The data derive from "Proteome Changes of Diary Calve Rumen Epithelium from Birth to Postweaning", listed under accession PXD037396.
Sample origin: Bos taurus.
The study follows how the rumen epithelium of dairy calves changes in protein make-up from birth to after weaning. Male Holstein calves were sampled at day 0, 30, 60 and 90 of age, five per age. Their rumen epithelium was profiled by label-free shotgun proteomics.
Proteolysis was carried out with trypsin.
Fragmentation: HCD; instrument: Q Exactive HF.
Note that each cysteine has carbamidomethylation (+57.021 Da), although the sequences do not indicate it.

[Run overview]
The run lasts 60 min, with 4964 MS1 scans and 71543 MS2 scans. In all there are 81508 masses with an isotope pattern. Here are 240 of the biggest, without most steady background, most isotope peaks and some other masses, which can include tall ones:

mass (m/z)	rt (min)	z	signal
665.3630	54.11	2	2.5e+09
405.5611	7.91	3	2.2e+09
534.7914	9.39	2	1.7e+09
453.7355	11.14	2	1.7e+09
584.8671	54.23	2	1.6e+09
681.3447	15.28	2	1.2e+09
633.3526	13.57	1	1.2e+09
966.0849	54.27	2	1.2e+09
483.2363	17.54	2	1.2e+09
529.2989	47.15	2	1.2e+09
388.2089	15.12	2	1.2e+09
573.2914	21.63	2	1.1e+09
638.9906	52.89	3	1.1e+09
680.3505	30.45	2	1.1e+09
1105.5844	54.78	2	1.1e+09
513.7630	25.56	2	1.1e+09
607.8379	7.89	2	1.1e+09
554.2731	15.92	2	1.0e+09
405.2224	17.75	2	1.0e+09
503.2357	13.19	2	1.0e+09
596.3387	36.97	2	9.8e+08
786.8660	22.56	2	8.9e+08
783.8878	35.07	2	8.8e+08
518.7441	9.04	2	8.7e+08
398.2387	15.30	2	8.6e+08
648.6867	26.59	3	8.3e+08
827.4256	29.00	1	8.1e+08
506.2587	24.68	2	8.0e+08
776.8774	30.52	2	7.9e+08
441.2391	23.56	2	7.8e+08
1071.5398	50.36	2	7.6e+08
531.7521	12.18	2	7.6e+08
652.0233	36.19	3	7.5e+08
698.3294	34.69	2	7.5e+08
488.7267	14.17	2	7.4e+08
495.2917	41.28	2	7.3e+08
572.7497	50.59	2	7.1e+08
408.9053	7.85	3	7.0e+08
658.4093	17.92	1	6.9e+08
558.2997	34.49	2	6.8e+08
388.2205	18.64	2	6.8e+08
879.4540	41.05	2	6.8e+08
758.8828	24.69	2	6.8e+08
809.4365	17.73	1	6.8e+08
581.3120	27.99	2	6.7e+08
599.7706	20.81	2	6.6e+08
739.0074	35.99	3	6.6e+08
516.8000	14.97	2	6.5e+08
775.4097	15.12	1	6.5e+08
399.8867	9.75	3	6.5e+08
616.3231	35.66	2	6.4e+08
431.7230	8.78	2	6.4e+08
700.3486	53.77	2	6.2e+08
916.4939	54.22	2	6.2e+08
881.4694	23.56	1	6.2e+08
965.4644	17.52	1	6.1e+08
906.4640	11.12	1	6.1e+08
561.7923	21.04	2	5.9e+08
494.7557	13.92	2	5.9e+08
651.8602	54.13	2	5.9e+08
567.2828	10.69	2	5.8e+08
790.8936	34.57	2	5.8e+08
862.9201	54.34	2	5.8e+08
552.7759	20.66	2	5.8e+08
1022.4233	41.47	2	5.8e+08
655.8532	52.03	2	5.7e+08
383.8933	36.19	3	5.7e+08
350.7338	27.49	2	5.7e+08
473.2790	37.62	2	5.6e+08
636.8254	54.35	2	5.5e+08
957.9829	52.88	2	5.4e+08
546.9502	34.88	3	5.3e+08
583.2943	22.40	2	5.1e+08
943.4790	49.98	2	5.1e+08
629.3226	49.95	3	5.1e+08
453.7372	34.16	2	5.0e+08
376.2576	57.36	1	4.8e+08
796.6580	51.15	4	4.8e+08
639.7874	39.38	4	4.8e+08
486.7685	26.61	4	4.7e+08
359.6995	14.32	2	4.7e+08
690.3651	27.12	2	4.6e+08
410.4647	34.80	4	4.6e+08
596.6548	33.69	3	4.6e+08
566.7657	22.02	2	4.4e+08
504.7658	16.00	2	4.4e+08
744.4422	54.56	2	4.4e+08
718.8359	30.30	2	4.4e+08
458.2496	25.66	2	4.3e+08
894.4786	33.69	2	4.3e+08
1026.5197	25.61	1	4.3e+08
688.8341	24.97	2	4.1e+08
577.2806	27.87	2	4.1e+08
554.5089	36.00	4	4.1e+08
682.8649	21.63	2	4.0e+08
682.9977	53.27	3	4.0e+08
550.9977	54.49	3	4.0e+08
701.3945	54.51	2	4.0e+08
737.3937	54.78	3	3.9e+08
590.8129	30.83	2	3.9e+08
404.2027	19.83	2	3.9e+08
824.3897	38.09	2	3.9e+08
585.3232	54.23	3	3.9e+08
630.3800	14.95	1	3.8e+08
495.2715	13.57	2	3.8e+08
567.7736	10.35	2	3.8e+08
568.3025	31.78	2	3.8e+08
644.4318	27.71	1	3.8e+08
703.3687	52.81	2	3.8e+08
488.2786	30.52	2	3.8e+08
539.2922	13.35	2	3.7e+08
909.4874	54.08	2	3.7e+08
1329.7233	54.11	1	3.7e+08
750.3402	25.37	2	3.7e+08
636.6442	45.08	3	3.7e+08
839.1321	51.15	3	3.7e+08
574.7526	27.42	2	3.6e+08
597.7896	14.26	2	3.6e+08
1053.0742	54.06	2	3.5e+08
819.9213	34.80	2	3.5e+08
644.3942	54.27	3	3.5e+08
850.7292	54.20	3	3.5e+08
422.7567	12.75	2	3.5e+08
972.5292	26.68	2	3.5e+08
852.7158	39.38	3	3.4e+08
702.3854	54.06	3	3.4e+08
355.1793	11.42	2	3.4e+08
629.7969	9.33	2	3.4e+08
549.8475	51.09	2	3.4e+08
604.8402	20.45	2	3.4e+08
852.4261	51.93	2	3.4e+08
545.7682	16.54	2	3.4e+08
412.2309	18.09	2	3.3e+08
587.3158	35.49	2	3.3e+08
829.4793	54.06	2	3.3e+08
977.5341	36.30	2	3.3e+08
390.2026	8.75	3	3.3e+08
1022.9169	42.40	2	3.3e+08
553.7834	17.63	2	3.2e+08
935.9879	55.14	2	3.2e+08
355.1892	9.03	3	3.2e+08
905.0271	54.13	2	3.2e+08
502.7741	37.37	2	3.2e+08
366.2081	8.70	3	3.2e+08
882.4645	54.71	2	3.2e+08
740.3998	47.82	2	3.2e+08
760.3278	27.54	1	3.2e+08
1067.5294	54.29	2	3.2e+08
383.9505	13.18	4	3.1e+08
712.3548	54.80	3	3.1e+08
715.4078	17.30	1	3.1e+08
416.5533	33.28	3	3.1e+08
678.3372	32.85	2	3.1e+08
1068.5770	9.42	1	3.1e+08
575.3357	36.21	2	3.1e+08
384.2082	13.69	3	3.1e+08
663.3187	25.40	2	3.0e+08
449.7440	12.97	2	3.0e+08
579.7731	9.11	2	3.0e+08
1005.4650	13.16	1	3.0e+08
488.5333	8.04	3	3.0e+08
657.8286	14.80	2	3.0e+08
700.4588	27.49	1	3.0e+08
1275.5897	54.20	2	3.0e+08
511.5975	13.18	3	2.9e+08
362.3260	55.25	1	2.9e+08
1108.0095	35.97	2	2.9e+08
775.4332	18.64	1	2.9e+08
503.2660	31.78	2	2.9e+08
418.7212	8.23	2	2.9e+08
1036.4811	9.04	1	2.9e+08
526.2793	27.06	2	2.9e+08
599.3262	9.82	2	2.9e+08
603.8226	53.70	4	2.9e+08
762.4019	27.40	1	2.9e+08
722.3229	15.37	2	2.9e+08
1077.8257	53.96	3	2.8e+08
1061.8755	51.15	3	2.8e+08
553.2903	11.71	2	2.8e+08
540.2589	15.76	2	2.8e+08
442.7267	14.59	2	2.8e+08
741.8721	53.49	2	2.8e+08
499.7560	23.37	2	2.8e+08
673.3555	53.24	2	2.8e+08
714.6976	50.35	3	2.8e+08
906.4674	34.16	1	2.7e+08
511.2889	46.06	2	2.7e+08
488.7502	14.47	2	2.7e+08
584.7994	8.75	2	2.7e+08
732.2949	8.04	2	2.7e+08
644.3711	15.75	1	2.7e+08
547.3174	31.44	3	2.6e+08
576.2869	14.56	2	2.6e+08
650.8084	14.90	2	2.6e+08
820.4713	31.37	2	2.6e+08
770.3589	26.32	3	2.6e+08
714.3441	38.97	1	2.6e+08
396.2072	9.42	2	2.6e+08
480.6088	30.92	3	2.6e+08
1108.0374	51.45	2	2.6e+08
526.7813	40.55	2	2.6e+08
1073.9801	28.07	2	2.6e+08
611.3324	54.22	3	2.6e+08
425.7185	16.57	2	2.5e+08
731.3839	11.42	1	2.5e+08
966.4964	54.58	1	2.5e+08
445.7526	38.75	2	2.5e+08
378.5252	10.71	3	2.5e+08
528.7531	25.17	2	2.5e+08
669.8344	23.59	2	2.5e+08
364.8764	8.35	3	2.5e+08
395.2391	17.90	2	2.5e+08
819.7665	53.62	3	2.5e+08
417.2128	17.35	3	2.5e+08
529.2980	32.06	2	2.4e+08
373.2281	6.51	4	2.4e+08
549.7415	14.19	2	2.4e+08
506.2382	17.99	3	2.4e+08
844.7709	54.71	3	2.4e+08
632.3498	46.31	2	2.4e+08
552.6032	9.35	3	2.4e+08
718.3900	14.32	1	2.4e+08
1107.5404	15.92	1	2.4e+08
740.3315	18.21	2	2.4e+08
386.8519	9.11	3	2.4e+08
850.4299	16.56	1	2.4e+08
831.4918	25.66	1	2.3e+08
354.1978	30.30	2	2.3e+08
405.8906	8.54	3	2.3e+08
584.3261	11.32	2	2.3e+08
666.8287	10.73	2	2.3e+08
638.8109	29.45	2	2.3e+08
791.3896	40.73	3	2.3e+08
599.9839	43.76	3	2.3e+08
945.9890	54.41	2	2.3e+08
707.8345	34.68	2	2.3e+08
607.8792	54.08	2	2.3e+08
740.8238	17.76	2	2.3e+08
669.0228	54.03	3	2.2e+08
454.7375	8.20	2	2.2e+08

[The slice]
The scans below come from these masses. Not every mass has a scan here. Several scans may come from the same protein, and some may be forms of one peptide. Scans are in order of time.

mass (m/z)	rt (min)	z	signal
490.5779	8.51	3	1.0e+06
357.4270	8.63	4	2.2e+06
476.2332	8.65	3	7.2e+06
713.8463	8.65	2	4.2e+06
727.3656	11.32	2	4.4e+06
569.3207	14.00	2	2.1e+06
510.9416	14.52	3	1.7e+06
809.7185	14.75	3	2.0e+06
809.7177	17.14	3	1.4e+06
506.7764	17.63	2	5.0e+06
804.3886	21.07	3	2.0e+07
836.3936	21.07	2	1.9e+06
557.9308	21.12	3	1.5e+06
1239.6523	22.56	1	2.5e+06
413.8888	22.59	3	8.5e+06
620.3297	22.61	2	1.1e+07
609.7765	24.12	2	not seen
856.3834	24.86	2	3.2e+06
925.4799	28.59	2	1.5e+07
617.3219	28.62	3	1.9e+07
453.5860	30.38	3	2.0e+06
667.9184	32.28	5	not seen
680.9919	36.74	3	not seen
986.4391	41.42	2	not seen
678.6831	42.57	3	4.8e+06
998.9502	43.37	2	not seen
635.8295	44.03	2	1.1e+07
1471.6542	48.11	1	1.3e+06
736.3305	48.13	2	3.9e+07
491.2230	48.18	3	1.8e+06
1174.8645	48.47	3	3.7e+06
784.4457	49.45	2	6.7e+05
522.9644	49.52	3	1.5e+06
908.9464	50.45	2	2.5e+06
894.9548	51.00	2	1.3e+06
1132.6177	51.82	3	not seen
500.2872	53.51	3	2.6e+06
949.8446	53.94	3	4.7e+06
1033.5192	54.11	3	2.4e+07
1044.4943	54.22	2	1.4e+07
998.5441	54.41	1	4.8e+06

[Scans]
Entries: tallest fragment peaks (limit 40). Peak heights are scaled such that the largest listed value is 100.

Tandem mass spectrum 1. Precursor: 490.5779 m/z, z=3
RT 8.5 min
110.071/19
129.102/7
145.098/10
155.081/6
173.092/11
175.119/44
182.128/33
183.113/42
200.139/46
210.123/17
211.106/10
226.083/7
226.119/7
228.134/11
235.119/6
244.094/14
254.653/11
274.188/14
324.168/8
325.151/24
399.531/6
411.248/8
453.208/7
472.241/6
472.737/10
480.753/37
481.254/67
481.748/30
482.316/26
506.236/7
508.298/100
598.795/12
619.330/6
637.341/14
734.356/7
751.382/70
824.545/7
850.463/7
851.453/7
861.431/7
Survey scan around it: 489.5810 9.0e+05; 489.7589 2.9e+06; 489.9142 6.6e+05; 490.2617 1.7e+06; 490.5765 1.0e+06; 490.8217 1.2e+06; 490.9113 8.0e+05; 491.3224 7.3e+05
Matched peaks: 110.07 H immonium, 145.10 a2, 155.08 b2-H2O, 173.09 b2, 175.12 y1, 399.53 y10+++, 506.24 y4, 598.80 y10++
Ranking:
  ATTPQTQHVSPM[+15.9949]R: fairly confident, 90%
Probable second peptide in the scan: QVNEPHVR, charge 2, m/z 489.76; its peaks: 228.13 b2, 274.19 y2, 411.25 y3, 508.30 y4, 637.34 y5, 751.38 y6

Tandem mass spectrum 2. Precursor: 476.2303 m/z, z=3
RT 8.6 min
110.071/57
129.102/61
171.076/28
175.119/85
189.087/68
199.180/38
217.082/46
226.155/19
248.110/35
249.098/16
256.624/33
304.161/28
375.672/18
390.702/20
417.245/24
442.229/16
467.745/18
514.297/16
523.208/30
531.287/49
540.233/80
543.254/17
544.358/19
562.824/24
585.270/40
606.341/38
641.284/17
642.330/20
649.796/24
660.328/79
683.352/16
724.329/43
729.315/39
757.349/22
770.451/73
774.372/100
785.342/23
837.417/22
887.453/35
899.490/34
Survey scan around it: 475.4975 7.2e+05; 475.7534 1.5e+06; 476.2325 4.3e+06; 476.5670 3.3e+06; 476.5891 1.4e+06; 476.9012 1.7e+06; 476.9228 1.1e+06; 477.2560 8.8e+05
Matched peaks: 110.07 H immonium, 175.12 y1, 304.16 y2, 375.67 b6-NH3++, 417.25 y3, 523.21 b4-NH3, 531.29 y4, 540.23 b4, 641.28 y10-NH3++, 649.80 y10++, 660.33 y5, 757.35 y6-NH3, 774.37 y6, 887.45 y7
Ranking:
  KNCHLNENIER: confident, 99%

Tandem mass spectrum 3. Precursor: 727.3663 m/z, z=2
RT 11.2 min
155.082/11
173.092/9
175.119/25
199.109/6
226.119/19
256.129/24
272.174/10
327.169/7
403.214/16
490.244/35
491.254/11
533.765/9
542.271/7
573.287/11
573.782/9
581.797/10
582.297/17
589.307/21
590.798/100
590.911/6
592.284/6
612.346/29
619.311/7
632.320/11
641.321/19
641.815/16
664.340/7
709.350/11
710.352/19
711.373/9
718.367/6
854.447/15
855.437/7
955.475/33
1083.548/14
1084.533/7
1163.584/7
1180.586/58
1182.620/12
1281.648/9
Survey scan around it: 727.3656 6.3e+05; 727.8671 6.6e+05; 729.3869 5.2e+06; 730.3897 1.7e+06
Relative to scan 1, this peptide measures about 15.99 Da lighter. The peaks in common include scan 1's b2 and y1. Shifted by that mass, divided by the ion's charge: that scan's y4 to 490.24, y10++ to 590.80.
Matched peaks: 155.08 b2-H2O, 173.09 b2, 175.12 y1, 199.11 TP internal, 226.12 PQ internal, 256.13 b3-H2O, 403.21 y3, 490.24 y4, 533.77 y9-NH3++, 542.27 y9++, 581.80 y10-H2O++, 589.31 y5, 590.80 y10++, 592.28 PQTQH internal, 632.32 y11-H2O++, 641.32 y11++, 709.35 y6-NH3, 710.35 b7-H2O, 718.37 p-H2O++, 955.48 y8, 1083.55 y9, 1180.59 y10, 1281.65 y11
Ranking:
  ATTPQTQHVSPMR: confident, 99%

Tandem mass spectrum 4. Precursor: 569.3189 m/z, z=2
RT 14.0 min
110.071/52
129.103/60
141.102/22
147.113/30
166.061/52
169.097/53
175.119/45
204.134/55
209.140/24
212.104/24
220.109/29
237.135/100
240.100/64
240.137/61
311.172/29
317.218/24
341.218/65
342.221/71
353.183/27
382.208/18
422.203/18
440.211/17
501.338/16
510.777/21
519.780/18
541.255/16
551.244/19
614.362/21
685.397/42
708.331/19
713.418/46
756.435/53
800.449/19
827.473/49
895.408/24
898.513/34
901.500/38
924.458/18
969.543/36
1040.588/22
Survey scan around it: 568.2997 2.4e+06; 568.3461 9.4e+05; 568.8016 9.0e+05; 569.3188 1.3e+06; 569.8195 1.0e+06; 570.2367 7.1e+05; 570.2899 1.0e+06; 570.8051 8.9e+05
Matched peaks: 141.10 a2, 169.10 b2, 175.12 y1, 240.14 b3, 311.17 b4, 382.21 b5, 614.36 y6, 685.40 y7, 756.44 y8, 827.47 y9, 898.51 y10, 969.54 y11, 1040.59 y12
Ranking:
  PAAAAAAATPAVR: confident, 99%

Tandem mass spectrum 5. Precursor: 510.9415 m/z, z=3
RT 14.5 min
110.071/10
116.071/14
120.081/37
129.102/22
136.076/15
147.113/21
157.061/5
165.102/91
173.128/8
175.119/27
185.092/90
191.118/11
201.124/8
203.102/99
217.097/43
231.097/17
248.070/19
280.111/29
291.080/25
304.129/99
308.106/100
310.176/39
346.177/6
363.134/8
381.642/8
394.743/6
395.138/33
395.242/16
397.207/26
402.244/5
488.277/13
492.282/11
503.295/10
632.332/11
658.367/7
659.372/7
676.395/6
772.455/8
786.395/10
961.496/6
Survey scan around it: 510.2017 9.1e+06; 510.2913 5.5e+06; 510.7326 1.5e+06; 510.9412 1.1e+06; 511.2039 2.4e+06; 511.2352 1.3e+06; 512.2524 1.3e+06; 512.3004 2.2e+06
Matched peaks: 175.12 y1, 503.30 y4, 632.33 y5, 786.40 b8, 961.50 y8
Ranking:
  KGPSTVTDLEEAKR: fairly confident, 90%

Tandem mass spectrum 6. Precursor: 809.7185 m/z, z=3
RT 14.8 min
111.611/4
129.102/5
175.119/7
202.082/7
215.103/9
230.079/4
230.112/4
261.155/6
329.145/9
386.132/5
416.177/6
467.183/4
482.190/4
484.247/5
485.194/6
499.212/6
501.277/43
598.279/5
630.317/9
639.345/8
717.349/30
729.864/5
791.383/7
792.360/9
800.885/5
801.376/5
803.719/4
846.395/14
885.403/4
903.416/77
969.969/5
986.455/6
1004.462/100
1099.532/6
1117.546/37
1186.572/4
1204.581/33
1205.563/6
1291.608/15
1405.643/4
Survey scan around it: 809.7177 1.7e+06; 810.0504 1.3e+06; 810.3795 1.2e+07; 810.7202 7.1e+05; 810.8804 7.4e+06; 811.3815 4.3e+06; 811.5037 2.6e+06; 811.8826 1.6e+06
Matched peaks: 129.10 y1-H2O, 230.11 b2, 261.16 y2, 729.86 y12++, 803.72 p-H2O+++, 969.97 y16++, 1099.53 y18++, 1205.56 y10
Ranking:
  QTMQVDEHPRPQTTM[+15.9949]EQLNK: fairly confident, 90%
Probable second peptide in the scan: VDNSSLTGESEPQTR, charge 2, m/z 810.38; its peaks: 175.12 y1, 215.10 b2, 329.15 b3, 416.18 b4, 501.28 y4, 630.32 y5, 717.35 y6, 846.40 y7, 903.42 y8, 1004.46 y9, 1117.55 y10, 1204.58 y11, 1291.61 y12, 1405.64 y13

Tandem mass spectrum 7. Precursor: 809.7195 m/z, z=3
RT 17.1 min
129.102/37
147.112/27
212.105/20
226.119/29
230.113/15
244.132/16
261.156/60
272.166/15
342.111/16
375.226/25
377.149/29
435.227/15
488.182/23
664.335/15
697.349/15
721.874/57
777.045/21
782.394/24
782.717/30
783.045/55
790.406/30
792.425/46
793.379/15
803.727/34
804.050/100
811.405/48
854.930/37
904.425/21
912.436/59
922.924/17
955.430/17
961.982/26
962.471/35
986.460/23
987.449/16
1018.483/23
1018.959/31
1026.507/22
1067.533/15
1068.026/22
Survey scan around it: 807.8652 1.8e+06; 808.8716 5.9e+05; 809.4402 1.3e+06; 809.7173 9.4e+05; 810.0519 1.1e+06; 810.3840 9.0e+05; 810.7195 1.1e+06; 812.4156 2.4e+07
Matched peaks: 129.10 y1-H2O, 147.11 y1, 212.11 b2-H2O, 226.12 PQ internal, 230.11 b2, 244.13 y2-NH3, 261.16 y2, 377.15 b3, 488.18 b4-NH3, 664.34 y11-H2O++, 721.87 y12++, 790.41 y13++, 803.73 p-H2O+++, 804.05 p-NH3+++, 854.93 y14++, 912.44 y15++, 961.98 y16++, 1018.96 b17-NH3++
Ranking:
  QTM[+15.9949]QVDEHPRPQTTMEQLNK: fairly confident, 90%

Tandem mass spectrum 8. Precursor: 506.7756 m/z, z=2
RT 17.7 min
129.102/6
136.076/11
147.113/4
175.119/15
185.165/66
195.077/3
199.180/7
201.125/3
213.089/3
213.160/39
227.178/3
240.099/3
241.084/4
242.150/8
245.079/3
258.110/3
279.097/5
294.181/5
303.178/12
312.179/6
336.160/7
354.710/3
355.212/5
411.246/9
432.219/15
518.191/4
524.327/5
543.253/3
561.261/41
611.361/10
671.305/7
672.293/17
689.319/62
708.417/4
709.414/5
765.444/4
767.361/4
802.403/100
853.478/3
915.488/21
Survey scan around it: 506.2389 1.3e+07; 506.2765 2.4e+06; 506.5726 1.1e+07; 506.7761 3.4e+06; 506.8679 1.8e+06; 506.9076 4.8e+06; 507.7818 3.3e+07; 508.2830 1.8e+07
Matched peaks: -
Ranking: no peptide assigned

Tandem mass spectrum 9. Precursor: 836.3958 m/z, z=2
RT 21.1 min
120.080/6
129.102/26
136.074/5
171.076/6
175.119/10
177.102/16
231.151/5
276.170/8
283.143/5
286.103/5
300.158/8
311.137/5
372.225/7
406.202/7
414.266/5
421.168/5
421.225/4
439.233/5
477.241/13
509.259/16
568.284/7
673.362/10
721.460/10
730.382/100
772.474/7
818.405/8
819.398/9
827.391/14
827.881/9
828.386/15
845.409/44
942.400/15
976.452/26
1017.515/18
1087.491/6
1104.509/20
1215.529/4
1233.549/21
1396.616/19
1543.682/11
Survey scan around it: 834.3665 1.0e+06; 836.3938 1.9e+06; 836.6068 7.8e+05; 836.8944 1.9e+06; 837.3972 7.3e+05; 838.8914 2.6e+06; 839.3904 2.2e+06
Matched peaks: 120.08 F immonium, 136.07 Y immonium, 175.12 y1, 276.17 b2, 283.14 FY-CO internal, 311.14 FY internal, 406.20 y4, 421.17 YEQ internal, 421.23 b3-H2O, 439.23 b3, 477.24 y5, 673.36 y7, 730.38 y8, 827.88 p-NH3++, 828.39 y9-NH3, 845.41 y9, 942.40 b7, 976.45 y10, 1087.49 y11-NH3, 1104.51 y11, 1233.55 y12, 1396.62 y13, 1543.68 y14
Ranking:
  KFYEQMN[+0.9840]GPVAGSSR: confident, 99%

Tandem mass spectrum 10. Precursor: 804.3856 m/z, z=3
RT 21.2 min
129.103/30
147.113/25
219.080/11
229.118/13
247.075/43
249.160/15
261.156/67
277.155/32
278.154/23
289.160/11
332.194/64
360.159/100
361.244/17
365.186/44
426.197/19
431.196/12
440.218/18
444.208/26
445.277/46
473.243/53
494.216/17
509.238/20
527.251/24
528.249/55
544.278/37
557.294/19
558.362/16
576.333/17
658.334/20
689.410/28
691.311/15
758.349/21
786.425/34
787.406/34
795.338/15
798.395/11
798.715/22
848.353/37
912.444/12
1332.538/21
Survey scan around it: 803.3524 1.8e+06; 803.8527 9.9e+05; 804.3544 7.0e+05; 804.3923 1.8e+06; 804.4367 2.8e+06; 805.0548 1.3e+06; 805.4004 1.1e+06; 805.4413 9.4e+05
Against scan 7, the neutral mass is about 16.00 Da lighter. Recurring here: that scan's y1, y2 and y15++.
Matched peaks: 129.10 y1-H2O, 147.11 y1, 261.16 y2, 798.40 p-H2O+++, 798.72 p-NH3+++, 912.44 y15++
Ranking:
  QTMQVDEHPRPQTTMEQLNK: tentative, 60%
  anything else: tentative, 40%

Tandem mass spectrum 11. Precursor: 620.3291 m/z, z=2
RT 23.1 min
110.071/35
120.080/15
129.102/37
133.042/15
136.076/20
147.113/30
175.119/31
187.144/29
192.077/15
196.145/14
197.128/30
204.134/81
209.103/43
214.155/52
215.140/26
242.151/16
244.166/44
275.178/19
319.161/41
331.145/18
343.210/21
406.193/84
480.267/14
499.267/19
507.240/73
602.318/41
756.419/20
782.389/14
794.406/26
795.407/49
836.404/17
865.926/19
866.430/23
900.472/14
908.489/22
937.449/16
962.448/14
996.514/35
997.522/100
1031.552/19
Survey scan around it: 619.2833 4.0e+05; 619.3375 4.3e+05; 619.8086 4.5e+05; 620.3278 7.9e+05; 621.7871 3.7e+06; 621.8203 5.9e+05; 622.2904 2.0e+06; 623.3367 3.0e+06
Matched peaks: 110.07 H immonium, 129.10 y1-H2O, 147.11 y1, 209.10 b2, 244.17 y2, 1031.55 y10
Ranking:
  AHSSMVGVNLPK: fairly confident, 90%
Probable second peptide in the scan: VACIGAWHPAR, charge 2, m/z 619.31; its peaks: 175.12 y1, 331.15 b3, 343.21 y3, 480.27 y4, 794.41 y7

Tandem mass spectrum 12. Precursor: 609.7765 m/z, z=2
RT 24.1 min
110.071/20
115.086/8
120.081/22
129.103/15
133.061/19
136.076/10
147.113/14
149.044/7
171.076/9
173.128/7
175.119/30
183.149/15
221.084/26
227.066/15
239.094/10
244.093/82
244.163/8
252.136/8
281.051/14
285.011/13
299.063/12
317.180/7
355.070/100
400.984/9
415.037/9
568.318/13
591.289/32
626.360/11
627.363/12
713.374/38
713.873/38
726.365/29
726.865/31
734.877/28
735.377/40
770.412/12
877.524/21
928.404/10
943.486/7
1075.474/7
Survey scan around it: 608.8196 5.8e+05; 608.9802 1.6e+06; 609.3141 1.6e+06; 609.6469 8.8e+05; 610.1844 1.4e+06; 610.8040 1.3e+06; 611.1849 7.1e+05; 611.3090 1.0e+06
Matched peaks: 110.07 H immonium, 115.09 a2, 120.08 F immonium, 129.10 y1-H2O, 136.08 Y immonium, 147.11 y1, 928.40 y7, 1075.47 y8
Ranking:
  AAFSCFHYSK as its M+1 isotope: tentative, 60%
  anything else: tentative, 40%

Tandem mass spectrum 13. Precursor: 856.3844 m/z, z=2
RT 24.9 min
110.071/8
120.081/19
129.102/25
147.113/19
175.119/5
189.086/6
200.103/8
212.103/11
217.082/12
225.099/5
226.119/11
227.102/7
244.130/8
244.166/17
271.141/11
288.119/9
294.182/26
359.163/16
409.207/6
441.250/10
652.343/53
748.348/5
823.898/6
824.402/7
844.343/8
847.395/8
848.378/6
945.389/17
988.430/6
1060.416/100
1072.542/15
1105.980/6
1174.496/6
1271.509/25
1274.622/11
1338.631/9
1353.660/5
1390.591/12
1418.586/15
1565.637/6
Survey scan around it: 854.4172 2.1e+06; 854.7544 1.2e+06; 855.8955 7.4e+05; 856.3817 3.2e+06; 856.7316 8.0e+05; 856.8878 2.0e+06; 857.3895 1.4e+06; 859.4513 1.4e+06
Matched peaks: 120.08 F immonium, 129.10 y1-H2O, 147.11 y1, 189.09 a2, 212.10 PN internal, 217.08 b2, 288.12 b3, 294.18 y2, 441.25 y3, 652.34 y5, 748.35 y13++, 945.39 b9, 1060.42 b10, 1271.51 b12, 1390.59 a13, 1418.59 b13, 1565.64 b14
Ranking:
  SEAAADREDDPNFFK: confident, 99%

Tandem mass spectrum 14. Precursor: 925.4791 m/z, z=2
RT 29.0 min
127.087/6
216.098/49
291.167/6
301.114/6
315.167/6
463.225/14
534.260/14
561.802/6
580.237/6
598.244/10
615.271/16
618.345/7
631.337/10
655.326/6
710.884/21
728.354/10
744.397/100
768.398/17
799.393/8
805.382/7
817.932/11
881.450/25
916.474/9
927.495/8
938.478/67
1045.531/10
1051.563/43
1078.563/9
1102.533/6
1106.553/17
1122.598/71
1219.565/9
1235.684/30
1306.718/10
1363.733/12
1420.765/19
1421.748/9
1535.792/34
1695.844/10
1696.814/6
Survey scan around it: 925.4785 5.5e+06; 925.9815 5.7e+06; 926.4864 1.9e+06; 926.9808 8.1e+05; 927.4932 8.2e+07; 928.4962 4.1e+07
Matched peaks: 216.10 b2, 301.11 N[+0.9840]GGA internal, 315.17 b3, 463.23 y5, 534.26 y6, 561.80 y12++, 598.24 b7-NH3, 615.27 b7, 618.35 y13++, 710.88 y16++, 728.35 b8, 744.40 y8, 768.40 y17++, 799.39 b9, 817.93 y18++, 881.45 y9, 916.47 p-H2O++, 938.48 y10, 1051.56 y11, 1078.56 a12, 1106.55 b12, 1122.60 y12, 1235.68 y13, 1306.72 y14, 1363.73 y15, 1420.77 y16, 1535.79 y17
Ranking:
  TNVN[+0.9840]GGAIALGHPLAGSGSR: confident, 99%

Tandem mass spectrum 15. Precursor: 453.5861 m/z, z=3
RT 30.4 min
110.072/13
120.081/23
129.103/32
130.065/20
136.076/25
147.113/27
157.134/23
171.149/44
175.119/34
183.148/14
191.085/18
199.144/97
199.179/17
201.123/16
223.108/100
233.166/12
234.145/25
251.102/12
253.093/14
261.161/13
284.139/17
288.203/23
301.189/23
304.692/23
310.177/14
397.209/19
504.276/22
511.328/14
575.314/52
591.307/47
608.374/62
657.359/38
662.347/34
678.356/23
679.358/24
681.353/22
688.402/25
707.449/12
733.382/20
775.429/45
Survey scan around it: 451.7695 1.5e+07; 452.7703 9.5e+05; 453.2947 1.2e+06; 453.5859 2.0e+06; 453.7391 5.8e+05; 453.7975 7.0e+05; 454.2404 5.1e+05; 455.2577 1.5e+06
Matched peaks: 175.12 y1, 288.20 y2, 504.28 y4, 591.31 y5, 662.35 y6, 733.38 y7
Ranking:
  KIPWTAASSELR: confident, 99%

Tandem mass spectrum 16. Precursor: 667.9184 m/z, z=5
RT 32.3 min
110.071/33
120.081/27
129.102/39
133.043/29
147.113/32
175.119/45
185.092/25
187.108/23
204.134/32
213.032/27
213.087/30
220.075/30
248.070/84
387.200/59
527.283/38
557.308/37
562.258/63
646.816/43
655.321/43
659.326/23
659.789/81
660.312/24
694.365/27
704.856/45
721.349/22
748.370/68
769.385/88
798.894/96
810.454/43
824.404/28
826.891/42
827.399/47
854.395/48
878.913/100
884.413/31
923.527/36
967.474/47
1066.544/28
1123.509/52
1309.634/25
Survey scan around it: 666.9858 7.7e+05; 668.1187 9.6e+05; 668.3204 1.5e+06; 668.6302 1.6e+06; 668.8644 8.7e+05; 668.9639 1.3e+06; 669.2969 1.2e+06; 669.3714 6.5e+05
Matched peaks: 110.07 H immonium, 120.08 F immonium, 129.10 y1-H2O, 147.11 y1, 187.11 y2-NH3, 204.13 y2, 704.86 b13++, 721.35 y12++, 769.39 b7, 826.89 b15++, 827.40 b15++ 13C
Ranking:
  VVRPDSDLGERP[+15.9949]AEDNQSFQYDHEAFLGK: doubtful, 25%
  VVRP[+15.9949]DSDLGERPAEDNQSFQYDHEAFLGK: doubtful, 10%
  anything else: leaning, 65%

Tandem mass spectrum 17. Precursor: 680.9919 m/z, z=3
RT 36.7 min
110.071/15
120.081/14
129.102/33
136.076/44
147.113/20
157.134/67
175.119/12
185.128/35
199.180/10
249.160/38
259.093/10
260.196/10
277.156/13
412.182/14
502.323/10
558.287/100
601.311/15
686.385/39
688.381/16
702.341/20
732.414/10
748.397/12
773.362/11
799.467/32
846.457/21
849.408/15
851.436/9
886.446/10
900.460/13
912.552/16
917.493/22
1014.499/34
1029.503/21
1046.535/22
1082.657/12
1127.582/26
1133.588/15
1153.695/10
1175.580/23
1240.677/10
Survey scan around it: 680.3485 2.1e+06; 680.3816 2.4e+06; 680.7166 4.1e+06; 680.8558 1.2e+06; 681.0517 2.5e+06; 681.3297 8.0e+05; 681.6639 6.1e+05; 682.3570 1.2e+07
Matched peaks: 120.08 F immonium, 136.08 Y immonium, 175.12 y1, 688.38 b6, 702.34 y6, 849.41 y7, 900.46 b8, 1029.50 b9
Ranking:
  RPLGTYPDEYFTEEAPR: fairly confident, 90%
Probable second peptide in the scan: ALEEANTELELK, charge 2, m/z 680.35; its peaks: 147.11 y1, 185.13 b2, 260.20 y2, 502.32 y4, 732.41 y6, 846.46 y7, 917.49 y8, 1046.54 y9, 1175.58 y10

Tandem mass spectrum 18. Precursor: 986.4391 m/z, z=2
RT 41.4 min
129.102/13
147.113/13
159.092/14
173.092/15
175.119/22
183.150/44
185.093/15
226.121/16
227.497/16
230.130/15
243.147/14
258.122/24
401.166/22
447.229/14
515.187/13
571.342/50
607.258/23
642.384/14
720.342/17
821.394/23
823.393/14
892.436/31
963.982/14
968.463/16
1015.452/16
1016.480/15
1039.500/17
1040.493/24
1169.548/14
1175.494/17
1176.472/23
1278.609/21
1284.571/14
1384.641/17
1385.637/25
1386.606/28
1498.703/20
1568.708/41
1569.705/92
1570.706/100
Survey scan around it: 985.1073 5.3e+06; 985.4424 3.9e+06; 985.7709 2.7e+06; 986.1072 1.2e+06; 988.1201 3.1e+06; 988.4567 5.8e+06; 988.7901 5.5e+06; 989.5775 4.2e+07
Matched peaks: 129.10 y1-H2O, 147.11 y1, 173.09 b2, 571.34 y5, 642.38 y6, 1278.61 y11, 1498.70 y13, 1569.71 y14, 1570.71 y14 13C
Ranking:
  TAN[+0.9840]DAGYFDNEMAPVEVK: tentative, 50%
  TANDAGYFDNEMAPVEVK as its M+1 isotope: doubtful, 35%
  anything else: doubtful, 15%

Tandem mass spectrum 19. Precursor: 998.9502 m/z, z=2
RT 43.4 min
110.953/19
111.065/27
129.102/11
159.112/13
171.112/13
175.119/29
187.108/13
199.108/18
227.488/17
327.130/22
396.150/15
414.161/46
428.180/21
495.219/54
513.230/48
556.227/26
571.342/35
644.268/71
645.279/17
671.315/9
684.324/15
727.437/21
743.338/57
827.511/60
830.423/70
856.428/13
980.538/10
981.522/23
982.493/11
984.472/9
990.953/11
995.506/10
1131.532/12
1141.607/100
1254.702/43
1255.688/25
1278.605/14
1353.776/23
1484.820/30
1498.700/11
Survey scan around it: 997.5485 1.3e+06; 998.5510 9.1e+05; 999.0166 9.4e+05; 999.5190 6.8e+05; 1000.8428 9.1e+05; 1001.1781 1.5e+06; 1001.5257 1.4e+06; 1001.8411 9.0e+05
Matched peaks: 129.10 y1-H2O, 171.11 a2, 199.11 b2, 428.18 b4, 556.23 b6, 571.34 y5, 1131.53 y10, 1278.61 y11, 1498.70 y13
Ranking:
  [+26.0157]-TANDAGYFDNEMAPVEVK: doubtful, 30%
  anything else: leaning, 70%

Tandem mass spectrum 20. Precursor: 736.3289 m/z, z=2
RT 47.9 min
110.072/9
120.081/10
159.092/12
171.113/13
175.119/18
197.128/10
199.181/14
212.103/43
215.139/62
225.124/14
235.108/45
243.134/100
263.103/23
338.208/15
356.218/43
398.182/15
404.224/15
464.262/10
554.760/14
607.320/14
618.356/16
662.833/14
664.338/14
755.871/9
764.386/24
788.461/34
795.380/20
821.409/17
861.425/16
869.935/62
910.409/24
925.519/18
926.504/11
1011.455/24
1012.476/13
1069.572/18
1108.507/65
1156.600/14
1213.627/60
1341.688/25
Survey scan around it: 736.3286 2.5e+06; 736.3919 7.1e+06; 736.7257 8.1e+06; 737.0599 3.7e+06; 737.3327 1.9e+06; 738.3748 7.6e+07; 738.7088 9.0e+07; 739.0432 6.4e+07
Matched peaks: 120.08 F immonium, 175.12 y1, 235.11 a2, 263.10 b2, 464.26 y4, 554.76 y10++, 664.34 y6, 795.38 y7, 910.41 y8, 1011.46 y9, 1108.51 y10
Ranking:
  DFTPTDMAEFAAR: confident, 99%
Probable second peptide in the scan: ELLLPNWQGSGSHGLTITQR, charge 3, m/z 736.39; its peaks: 243.13 b2, 356.22 b3, 404.22 y3, 618.36 y5, 788.46 y7, 925.52 y8, 1069.57 y10, 1156.60 y11, 1213.63 y12, 1341.69 y13

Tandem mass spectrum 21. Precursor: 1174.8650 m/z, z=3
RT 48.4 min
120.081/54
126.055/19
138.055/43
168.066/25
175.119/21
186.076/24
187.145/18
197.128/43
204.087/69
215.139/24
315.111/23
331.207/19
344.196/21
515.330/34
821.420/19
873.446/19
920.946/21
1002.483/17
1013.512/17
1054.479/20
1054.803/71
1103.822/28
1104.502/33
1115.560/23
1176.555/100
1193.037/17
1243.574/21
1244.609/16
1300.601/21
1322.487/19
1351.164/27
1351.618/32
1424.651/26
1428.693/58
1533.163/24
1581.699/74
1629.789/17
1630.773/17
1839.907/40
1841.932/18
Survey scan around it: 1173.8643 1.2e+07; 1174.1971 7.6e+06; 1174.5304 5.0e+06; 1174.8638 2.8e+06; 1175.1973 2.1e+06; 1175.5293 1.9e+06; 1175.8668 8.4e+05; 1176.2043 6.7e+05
Matched peaks: 120.08 F immonium, 175.12 y1, 187.15 a2, 197.13 b2-H2O, 215.14 b2, 315.11 PGC internal, 331.21 y3, 344.20 b3-H2O, 515.33 y5, 873.45 y8, 1002.48 y9, 1115.56 y10, 1244.61 y11, 1428.69 y13, 1629.79 y15, 1839.91 y17
Ranking:
  ITFPGCFTNTCCSHPLSNPSELEENDAIGVR: fairly confident, 90%

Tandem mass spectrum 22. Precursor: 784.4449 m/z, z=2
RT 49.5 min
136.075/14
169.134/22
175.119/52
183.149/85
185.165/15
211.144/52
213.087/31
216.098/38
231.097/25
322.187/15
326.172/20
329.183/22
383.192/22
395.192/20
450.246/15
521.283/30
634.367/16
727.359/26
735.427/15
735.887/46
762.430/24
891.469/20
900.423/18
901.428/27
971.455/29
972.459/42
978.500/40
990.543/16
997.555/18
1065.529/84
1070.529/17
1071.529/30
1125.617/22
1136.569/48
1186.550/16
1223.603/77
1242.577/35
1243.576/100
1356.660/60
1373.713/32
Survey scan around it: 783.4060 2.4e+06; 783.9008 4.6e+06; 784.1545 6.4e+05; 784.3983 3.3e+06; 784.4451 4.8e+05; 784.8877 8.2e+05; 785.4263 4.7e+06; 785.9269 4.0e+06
Matched peaks: 136.08 Y immonium, 175.12 y1, 216.10 b2, 329.18 b3, 735.43 y6, 997.56 y8, 1125.62 y9
Ranking:
  SQLLQYVHNLVPR as its M+1 isotope: confident, 99%

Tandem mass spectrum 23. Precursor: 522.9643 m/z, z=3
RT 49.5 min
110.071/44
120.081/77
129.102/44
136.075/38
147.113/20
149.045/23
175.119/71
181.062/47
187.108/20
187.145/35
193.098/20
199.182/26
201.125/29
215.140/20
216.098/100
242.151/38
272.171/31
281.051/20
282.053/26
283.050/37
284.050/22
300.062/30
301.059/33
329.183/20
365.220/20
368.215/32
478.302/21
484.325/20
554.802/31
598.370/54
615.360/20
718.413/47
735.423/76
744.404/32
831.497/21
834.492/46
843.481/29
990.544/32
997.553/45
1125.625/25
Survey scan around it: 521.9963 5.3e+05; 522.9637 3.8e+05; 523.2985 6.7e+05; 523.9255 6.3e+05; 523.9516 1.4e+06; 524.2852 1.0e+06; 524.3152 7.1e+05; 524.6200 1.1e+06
Matched peaks: 110.07 H immonium, 136.08 Y immonium, 175.12 y1, 216.10 b2, 242.15 QL internal, 272.17 y2, 329.18 b3, 368.22 y6++, 484.33 y4, 554.80 y9-NH3++, 598.37 y5, 718.41 y6-NH3, 735.42 y6, 834.49 y7, 997.55 y8, 1125.63 y9
Ranking:
  SQLLQYVHNLVPR: confident, 99%

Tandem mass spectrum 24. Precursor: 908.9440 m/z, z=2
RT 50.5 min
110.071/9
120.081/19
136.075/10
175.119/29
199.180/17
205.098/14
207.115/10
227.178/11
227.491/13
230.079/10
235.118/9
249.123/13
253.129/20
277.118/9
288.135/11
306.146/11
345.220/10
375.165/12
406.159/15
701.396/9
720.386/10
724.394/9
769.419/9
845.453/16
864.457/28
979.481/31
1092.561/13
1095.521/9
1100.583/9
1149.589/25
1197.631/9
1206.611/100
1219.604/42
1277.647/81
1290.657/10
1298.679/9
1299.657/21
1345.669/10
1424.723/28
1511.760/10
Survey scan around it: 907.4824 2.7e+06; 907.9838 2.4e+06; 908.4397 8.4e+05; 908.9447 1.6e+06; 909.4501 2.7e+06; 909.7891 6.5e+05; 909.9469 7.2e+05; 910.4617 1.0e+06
Matched peaks: 120.08 F immonium, 136.08 Y immonium, 175.12 y1, 205.10 b2, 288.14 b3-H2O, 306.15 b3, 345.22 y3, 375.17 b4-H2O, 701.40 y6, 864.46 y7, 979.48 y8, 1092.56 y9, 1149.59 y10, 1206.61 y11, 1277.65 y12, 1424.72 y13, 1511.76 y14
Ranking:
  FGTSFAGGLDYNELAVR: confident, 99%

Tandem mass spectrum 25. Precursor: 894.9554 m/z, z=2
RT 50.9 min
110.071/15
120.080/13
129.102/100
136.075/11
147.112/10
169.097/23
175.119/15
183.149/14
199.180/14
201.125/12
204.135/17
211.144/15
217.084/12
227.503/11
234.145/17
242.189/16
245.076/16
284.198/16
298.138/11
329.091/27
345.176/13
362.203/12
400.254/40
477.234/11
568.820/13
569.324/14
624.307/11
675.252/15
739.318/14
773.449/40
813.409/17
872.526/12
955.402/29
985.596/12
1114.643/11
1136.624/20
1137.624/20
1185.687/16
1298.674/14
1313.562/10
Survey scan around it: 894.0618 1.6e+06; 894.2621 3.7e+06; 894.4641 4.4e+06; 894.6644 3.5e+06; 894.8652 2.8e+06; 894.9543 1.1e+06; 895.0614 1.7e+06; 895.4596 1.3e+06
Matched peaks: 120.08 F immonium, 175.12 y1, 329.09 b3, 675.25 b6, 773.45 y7, 872.53 y8, 985.60 y9, 1114.64 y10, 1185.69 y11
Ranking:
  [-17.0265]-QGCFQAEIVPVTTTVR: fairly confident, 90%

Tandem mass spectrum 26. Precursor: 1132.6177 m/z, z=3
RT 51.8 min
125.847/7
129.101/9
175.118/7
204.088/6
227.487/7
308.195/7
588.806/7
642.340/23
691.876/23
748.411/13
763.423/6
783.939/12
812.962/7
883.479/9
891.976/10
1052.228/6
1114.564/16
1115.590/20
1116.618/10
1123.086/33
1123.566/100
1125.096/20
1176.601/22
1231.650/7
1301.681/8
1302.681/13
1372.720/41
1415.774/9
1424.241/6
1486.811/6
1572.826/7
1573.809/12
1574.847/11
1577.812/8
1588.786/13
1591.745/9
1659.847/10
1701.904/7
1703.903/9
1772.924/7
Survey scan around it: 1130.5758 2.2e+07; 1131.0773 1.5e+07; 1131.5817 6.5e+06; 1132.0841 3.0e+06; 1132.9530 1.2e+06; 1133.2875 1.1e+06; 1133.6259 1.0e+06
Matched peaks: 175.12 y1, 308.20 LPP internal, 588.81 y10++, 1052.23 y29+++, 1176.60 y10, 1372.72 y12, 1424.24 y26++, 1577.81 y29++, 1588.79 y14, 1659.85 y15, 1772.92 y16
Ranking:
  KLPPLPSLTSQPHQVLASEPVPFSDLQQVSR: fairly confident, 90%

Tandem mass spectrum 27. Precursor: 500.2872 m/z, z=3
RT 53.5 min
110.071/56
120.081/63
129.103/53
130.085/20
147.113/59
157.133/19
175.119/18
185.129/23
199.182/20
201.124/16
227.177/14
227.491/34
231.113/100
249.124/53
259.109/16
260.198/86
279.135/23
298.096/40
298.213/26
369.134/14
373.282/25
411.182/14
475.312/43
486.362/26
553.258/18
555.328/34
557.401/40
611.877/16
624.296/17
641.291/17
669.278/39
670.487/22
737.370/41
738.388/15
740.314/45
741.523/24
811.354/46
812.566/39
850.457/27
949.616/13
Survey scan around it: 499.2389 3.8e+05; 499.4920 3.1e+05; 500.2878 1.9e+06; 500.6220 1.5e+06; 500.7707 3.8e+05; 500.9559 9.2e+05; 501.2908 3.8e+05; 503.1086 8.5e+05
Matched peaks: 110.07 H immonium, 120.08 F immonium, 129.10 y1-H2O, 130.09 y1-NH3, 147.11 y1, 157.13 AL-CO internal, 185.13 AL internal, 199.18 LI-CO internal, 227.18 LI internal, 249.12 a2, 259.11 b2-H2O, 260.20 y2, 298.10 CH internal, 298.21 LAL internal, 369.13 CHA internal, 373.28 y3, 411.18 LCH internal, 475.31 y9++, 486.36 y4, 555.33 y10++, 557.40 y5, 611.88 y11++, 669.28 b5-H2O, 670.49 y6, 740.31 b6-H2O, 741.52 y7, 811.35 b7-H2O, 812.57 y8, 949.62 y9
Ranking:
  EFLCHAALALILK: confident, 99%

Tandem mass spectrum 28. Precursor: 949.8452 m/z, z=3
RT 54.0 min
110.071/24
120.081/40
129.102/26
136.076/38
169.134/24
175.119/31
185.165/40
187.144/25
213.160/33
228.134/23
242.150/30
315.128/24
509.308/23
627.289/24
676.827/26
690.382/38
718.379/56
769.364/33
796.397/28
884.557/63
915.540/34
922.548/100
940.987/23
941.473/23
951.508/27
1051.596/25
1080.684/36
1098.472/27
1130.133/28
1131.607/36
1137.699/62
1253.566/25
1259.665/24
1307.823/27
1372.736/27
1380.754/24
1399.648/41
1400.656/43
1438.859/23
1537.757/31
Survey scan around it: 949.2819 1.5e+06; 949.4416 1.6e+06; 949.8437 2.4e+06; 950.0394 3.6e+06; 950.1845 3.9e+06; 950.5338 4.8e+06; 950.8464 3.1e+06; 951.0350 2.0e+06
Matched peaks: 120.08 F immonium, 129.10 y1-H2O, 136.08 Y immonium, 185.17 a2, 213.16 b2, 228.13 GIG internal, 242.15 GAL internal, 884.56 y9, 1080.68 y11, 1098.47 b10, 1137.70 y12, 1307.82 y14, 1438.86 y15
Ranking:
  IVGYFVSGCDPTIMGIGPVPAISGALKK: fairly confident, 90%

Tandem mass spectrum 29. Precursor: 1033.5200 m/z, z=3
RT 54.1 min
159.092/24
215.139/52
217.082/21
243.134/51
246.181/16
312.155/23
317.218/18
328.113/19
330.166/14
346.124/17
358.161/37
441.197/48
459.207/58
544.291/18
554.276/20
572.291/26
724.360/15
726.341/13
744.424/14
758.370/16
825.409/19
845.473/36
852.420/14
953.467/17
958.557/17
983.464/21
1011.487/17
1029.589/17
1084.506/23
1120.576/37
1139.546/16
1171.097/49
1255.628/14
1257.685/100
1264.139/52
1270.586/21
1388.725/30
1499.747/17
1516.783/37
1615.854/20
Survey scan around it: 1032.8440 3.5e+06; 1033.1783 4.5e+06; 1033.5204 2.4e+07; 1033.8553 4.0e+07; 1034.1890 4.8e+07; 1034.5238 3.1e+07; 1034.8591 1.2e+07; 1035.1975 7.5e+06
Matched peaks: 159.09 W immonium, 215.14 a2, 217.08 DT internal, 243.13 b2, 246.18 y2, 317.22 y3, 328.11 EDT-H2O internal, 330.17 a3, 346.12 EDT internal, 358.16 b3, 441.20 b4-H2O, 459.21 b4, 554.28 b5-H2O, 572.29 b5, 744.42 y7, 758.37 b6, 845.47 y8, 958.56 y9, 1029.59 y10, 1120.58 y21++, 1171.10 y22++, 1255.63 y23-NH3++, 1257.69 y12, 1264.14 y23++, 1388.73 y13, 1499.75 y14-NH3, 1516.78 y14, 1615.85 y15
Ranking:
  LEDTLWTGLTDTHVQMPMAITAENLAVK: confident, 99%

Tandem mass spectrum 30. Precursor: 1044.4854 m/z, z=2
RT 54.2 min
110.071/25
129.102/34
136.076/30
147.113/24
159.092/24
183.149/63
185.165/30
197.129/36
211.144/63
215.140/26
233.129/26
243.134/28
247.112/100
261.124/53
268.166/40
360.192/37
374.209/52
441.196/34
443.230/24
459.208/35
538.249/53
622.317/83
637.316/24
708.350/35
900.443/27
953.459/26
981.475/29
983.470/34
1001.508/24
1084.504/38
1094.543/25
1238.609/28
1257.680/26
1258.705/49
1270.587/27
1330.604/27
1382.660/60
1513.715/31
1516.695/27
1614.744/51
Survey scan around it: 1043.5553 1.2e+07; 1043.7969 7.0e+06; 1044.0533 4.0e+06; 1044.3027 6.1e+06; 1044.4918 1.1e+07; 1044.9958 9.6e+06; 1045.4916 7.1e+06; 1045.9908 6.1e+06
Matched peaks: 110.07 H immonium, 159.09 W immonium, 215.14 a2, 243.13 b2, 247.11 y2, 441.20 b4-H2O, 459.21 b4, 1330.60 y12, 1516.70 y13
Ranking:
  LEDTLWTGLTDTHVQMPM: fairly confident, 85%
  anything else: doubtful, 15%

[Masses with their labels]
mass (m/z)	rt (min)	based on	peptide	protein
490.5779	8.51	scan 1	ATTPQTQHVSPM[+15.9949]R	EEF1D
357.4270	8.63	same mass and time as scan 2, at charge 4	KNCHLNENIER	IDI1
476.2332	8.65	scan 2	KNCHLNENIER	IDI1
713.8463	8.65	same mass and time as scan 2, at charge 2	KNCHLNENIER	IDI1
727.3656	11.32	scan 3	ATTPQTQHVSPMR	EEF1D
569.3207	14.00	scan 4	PAAAAAAATPAVR	PABPC1
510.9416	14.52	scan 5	KGPSTVTDLEEAKR	AP2A2
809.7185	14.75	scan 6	QTMQVDEHPRPQTTM[+15.9949]EQLNK	ACAA2
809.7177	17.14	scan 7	QTM[+15.9949]QVDEHPRPQTTMEQLNK	ACAA2
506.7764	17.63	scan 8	unknown	-
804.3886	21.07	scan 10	QTMQVDEHPRPQTTMEQLNK (uncertain)	ACAA2, if the peptide is right
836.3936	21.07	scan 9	KFYEQMN[+0.9840]GPVAGSSR	EEF1D
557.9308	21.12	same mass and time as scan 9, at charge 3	KFYEQMN[+0.9840]GPVAGSSR	EEF1D
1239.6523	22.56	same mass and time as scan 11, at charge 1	AHSSMVGVNLPK	PGK1
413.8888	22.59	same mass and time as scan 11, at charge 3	AHSSMVGVNLPK	PGK1
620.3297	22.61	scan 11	AHSSMVGVNLPK	PGK1
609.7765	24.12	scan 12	AAFSCFHYSK as its M+1 isotope (uncertain)	CHCHD4, if the peptide is right
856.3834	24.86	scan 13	SEAAADREDDPNFFK	GLUD1
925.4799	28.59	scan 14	TNVN[+0.9840]GGAIALGHPLAGSGSR	ACAA2
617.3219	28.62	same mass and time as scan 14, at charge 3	TNVN[+0.9840]GGAIALGHPLAGSGSR	ACAA2
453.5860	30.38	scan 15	KIPWTAASSELR	SLIRP
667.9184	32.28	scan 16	VVRPDSDLGERP[+15.9949]AEDNQSFQYDHEAFLGK (only a guess)	RCN1, if the peptide is right
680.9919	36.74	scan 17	RPLGTYPDEYFTEEAPR	ALOX15B
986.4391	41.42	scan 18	TAN[+0.9840]DAGYFDNEMAPVEVK (uncertain)	ACAA2
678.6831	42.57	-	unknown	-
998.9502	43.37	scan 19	[+26.0157]-TANDAGYFDNEMAPVEVK (only a guess)	ACAA2, if the peptide is right
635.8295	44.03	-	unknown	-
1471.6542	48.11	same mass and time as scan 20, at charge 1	DFTPTDMAEFAAR	ACAA2
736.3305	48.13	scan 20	DFTPTDMAEFAAR	ACAA2
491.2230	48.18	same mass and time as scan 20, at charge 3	DFTPTDMAEFAAR	ACAA2
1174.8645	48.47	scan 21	ITFPGCFTNTCCSHPLSNPSELEENDAIGVR	IDI1
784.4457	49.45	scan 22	SQLLQYVHNLVPR as its M+1 isotope	MCM4
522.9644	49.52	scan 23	SQLLQYVHNLVPR	MCM4
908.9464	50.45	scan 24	FGTSFAGGLDYNELAVR	COL17A1
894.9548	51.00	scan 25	[-17.0265]-QGCFQAEIVPVTTTVR	ACAA1
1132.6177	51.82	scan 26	KLPPLPSLTSQPHQVLASEPVPFSDLQQVSR	LAMTOR1
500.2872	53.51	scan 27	EFLCHAALALILK	MCCC1
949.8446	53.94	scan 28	IVGYFVSGCDPTIMGIGPVPAISGALKK	ACAA2
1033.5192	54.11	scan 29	LEDTLWTGLTDTHVQMPMAITAENLAVK	ACAA2
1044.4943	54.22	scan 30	LEDTLWTGLTDTHVQMPM	ACAA2
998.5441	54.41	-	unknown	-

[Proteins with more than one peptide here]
- Scans 1, 3 and 9: 2 peptides of Elongation factor 1-delta (EEF1D, A5D989). These scans cover residues 24-38 and 124-136 of its 280 residues.
- Scans 2 and 21: 2 peptides of Isopentenyl-diphosphate Delta-isomerase 1 (IDI1, Q1LZ95). These scans cover residues 37-47 and 75-105 of its 227 residues.
- Scans 6, 7, 14, 18, 20, 28, 29 and 30: 7 peptides of 3-ketoacyl-CoA thiolase, mitochondrial (ACAA2, Q3T0R7). These scans cover residues 26-38, 144-171, 192-209, 215-234, 279-306 and 341-360 of its 397 residues. Scans 10 and 19 may belong here too.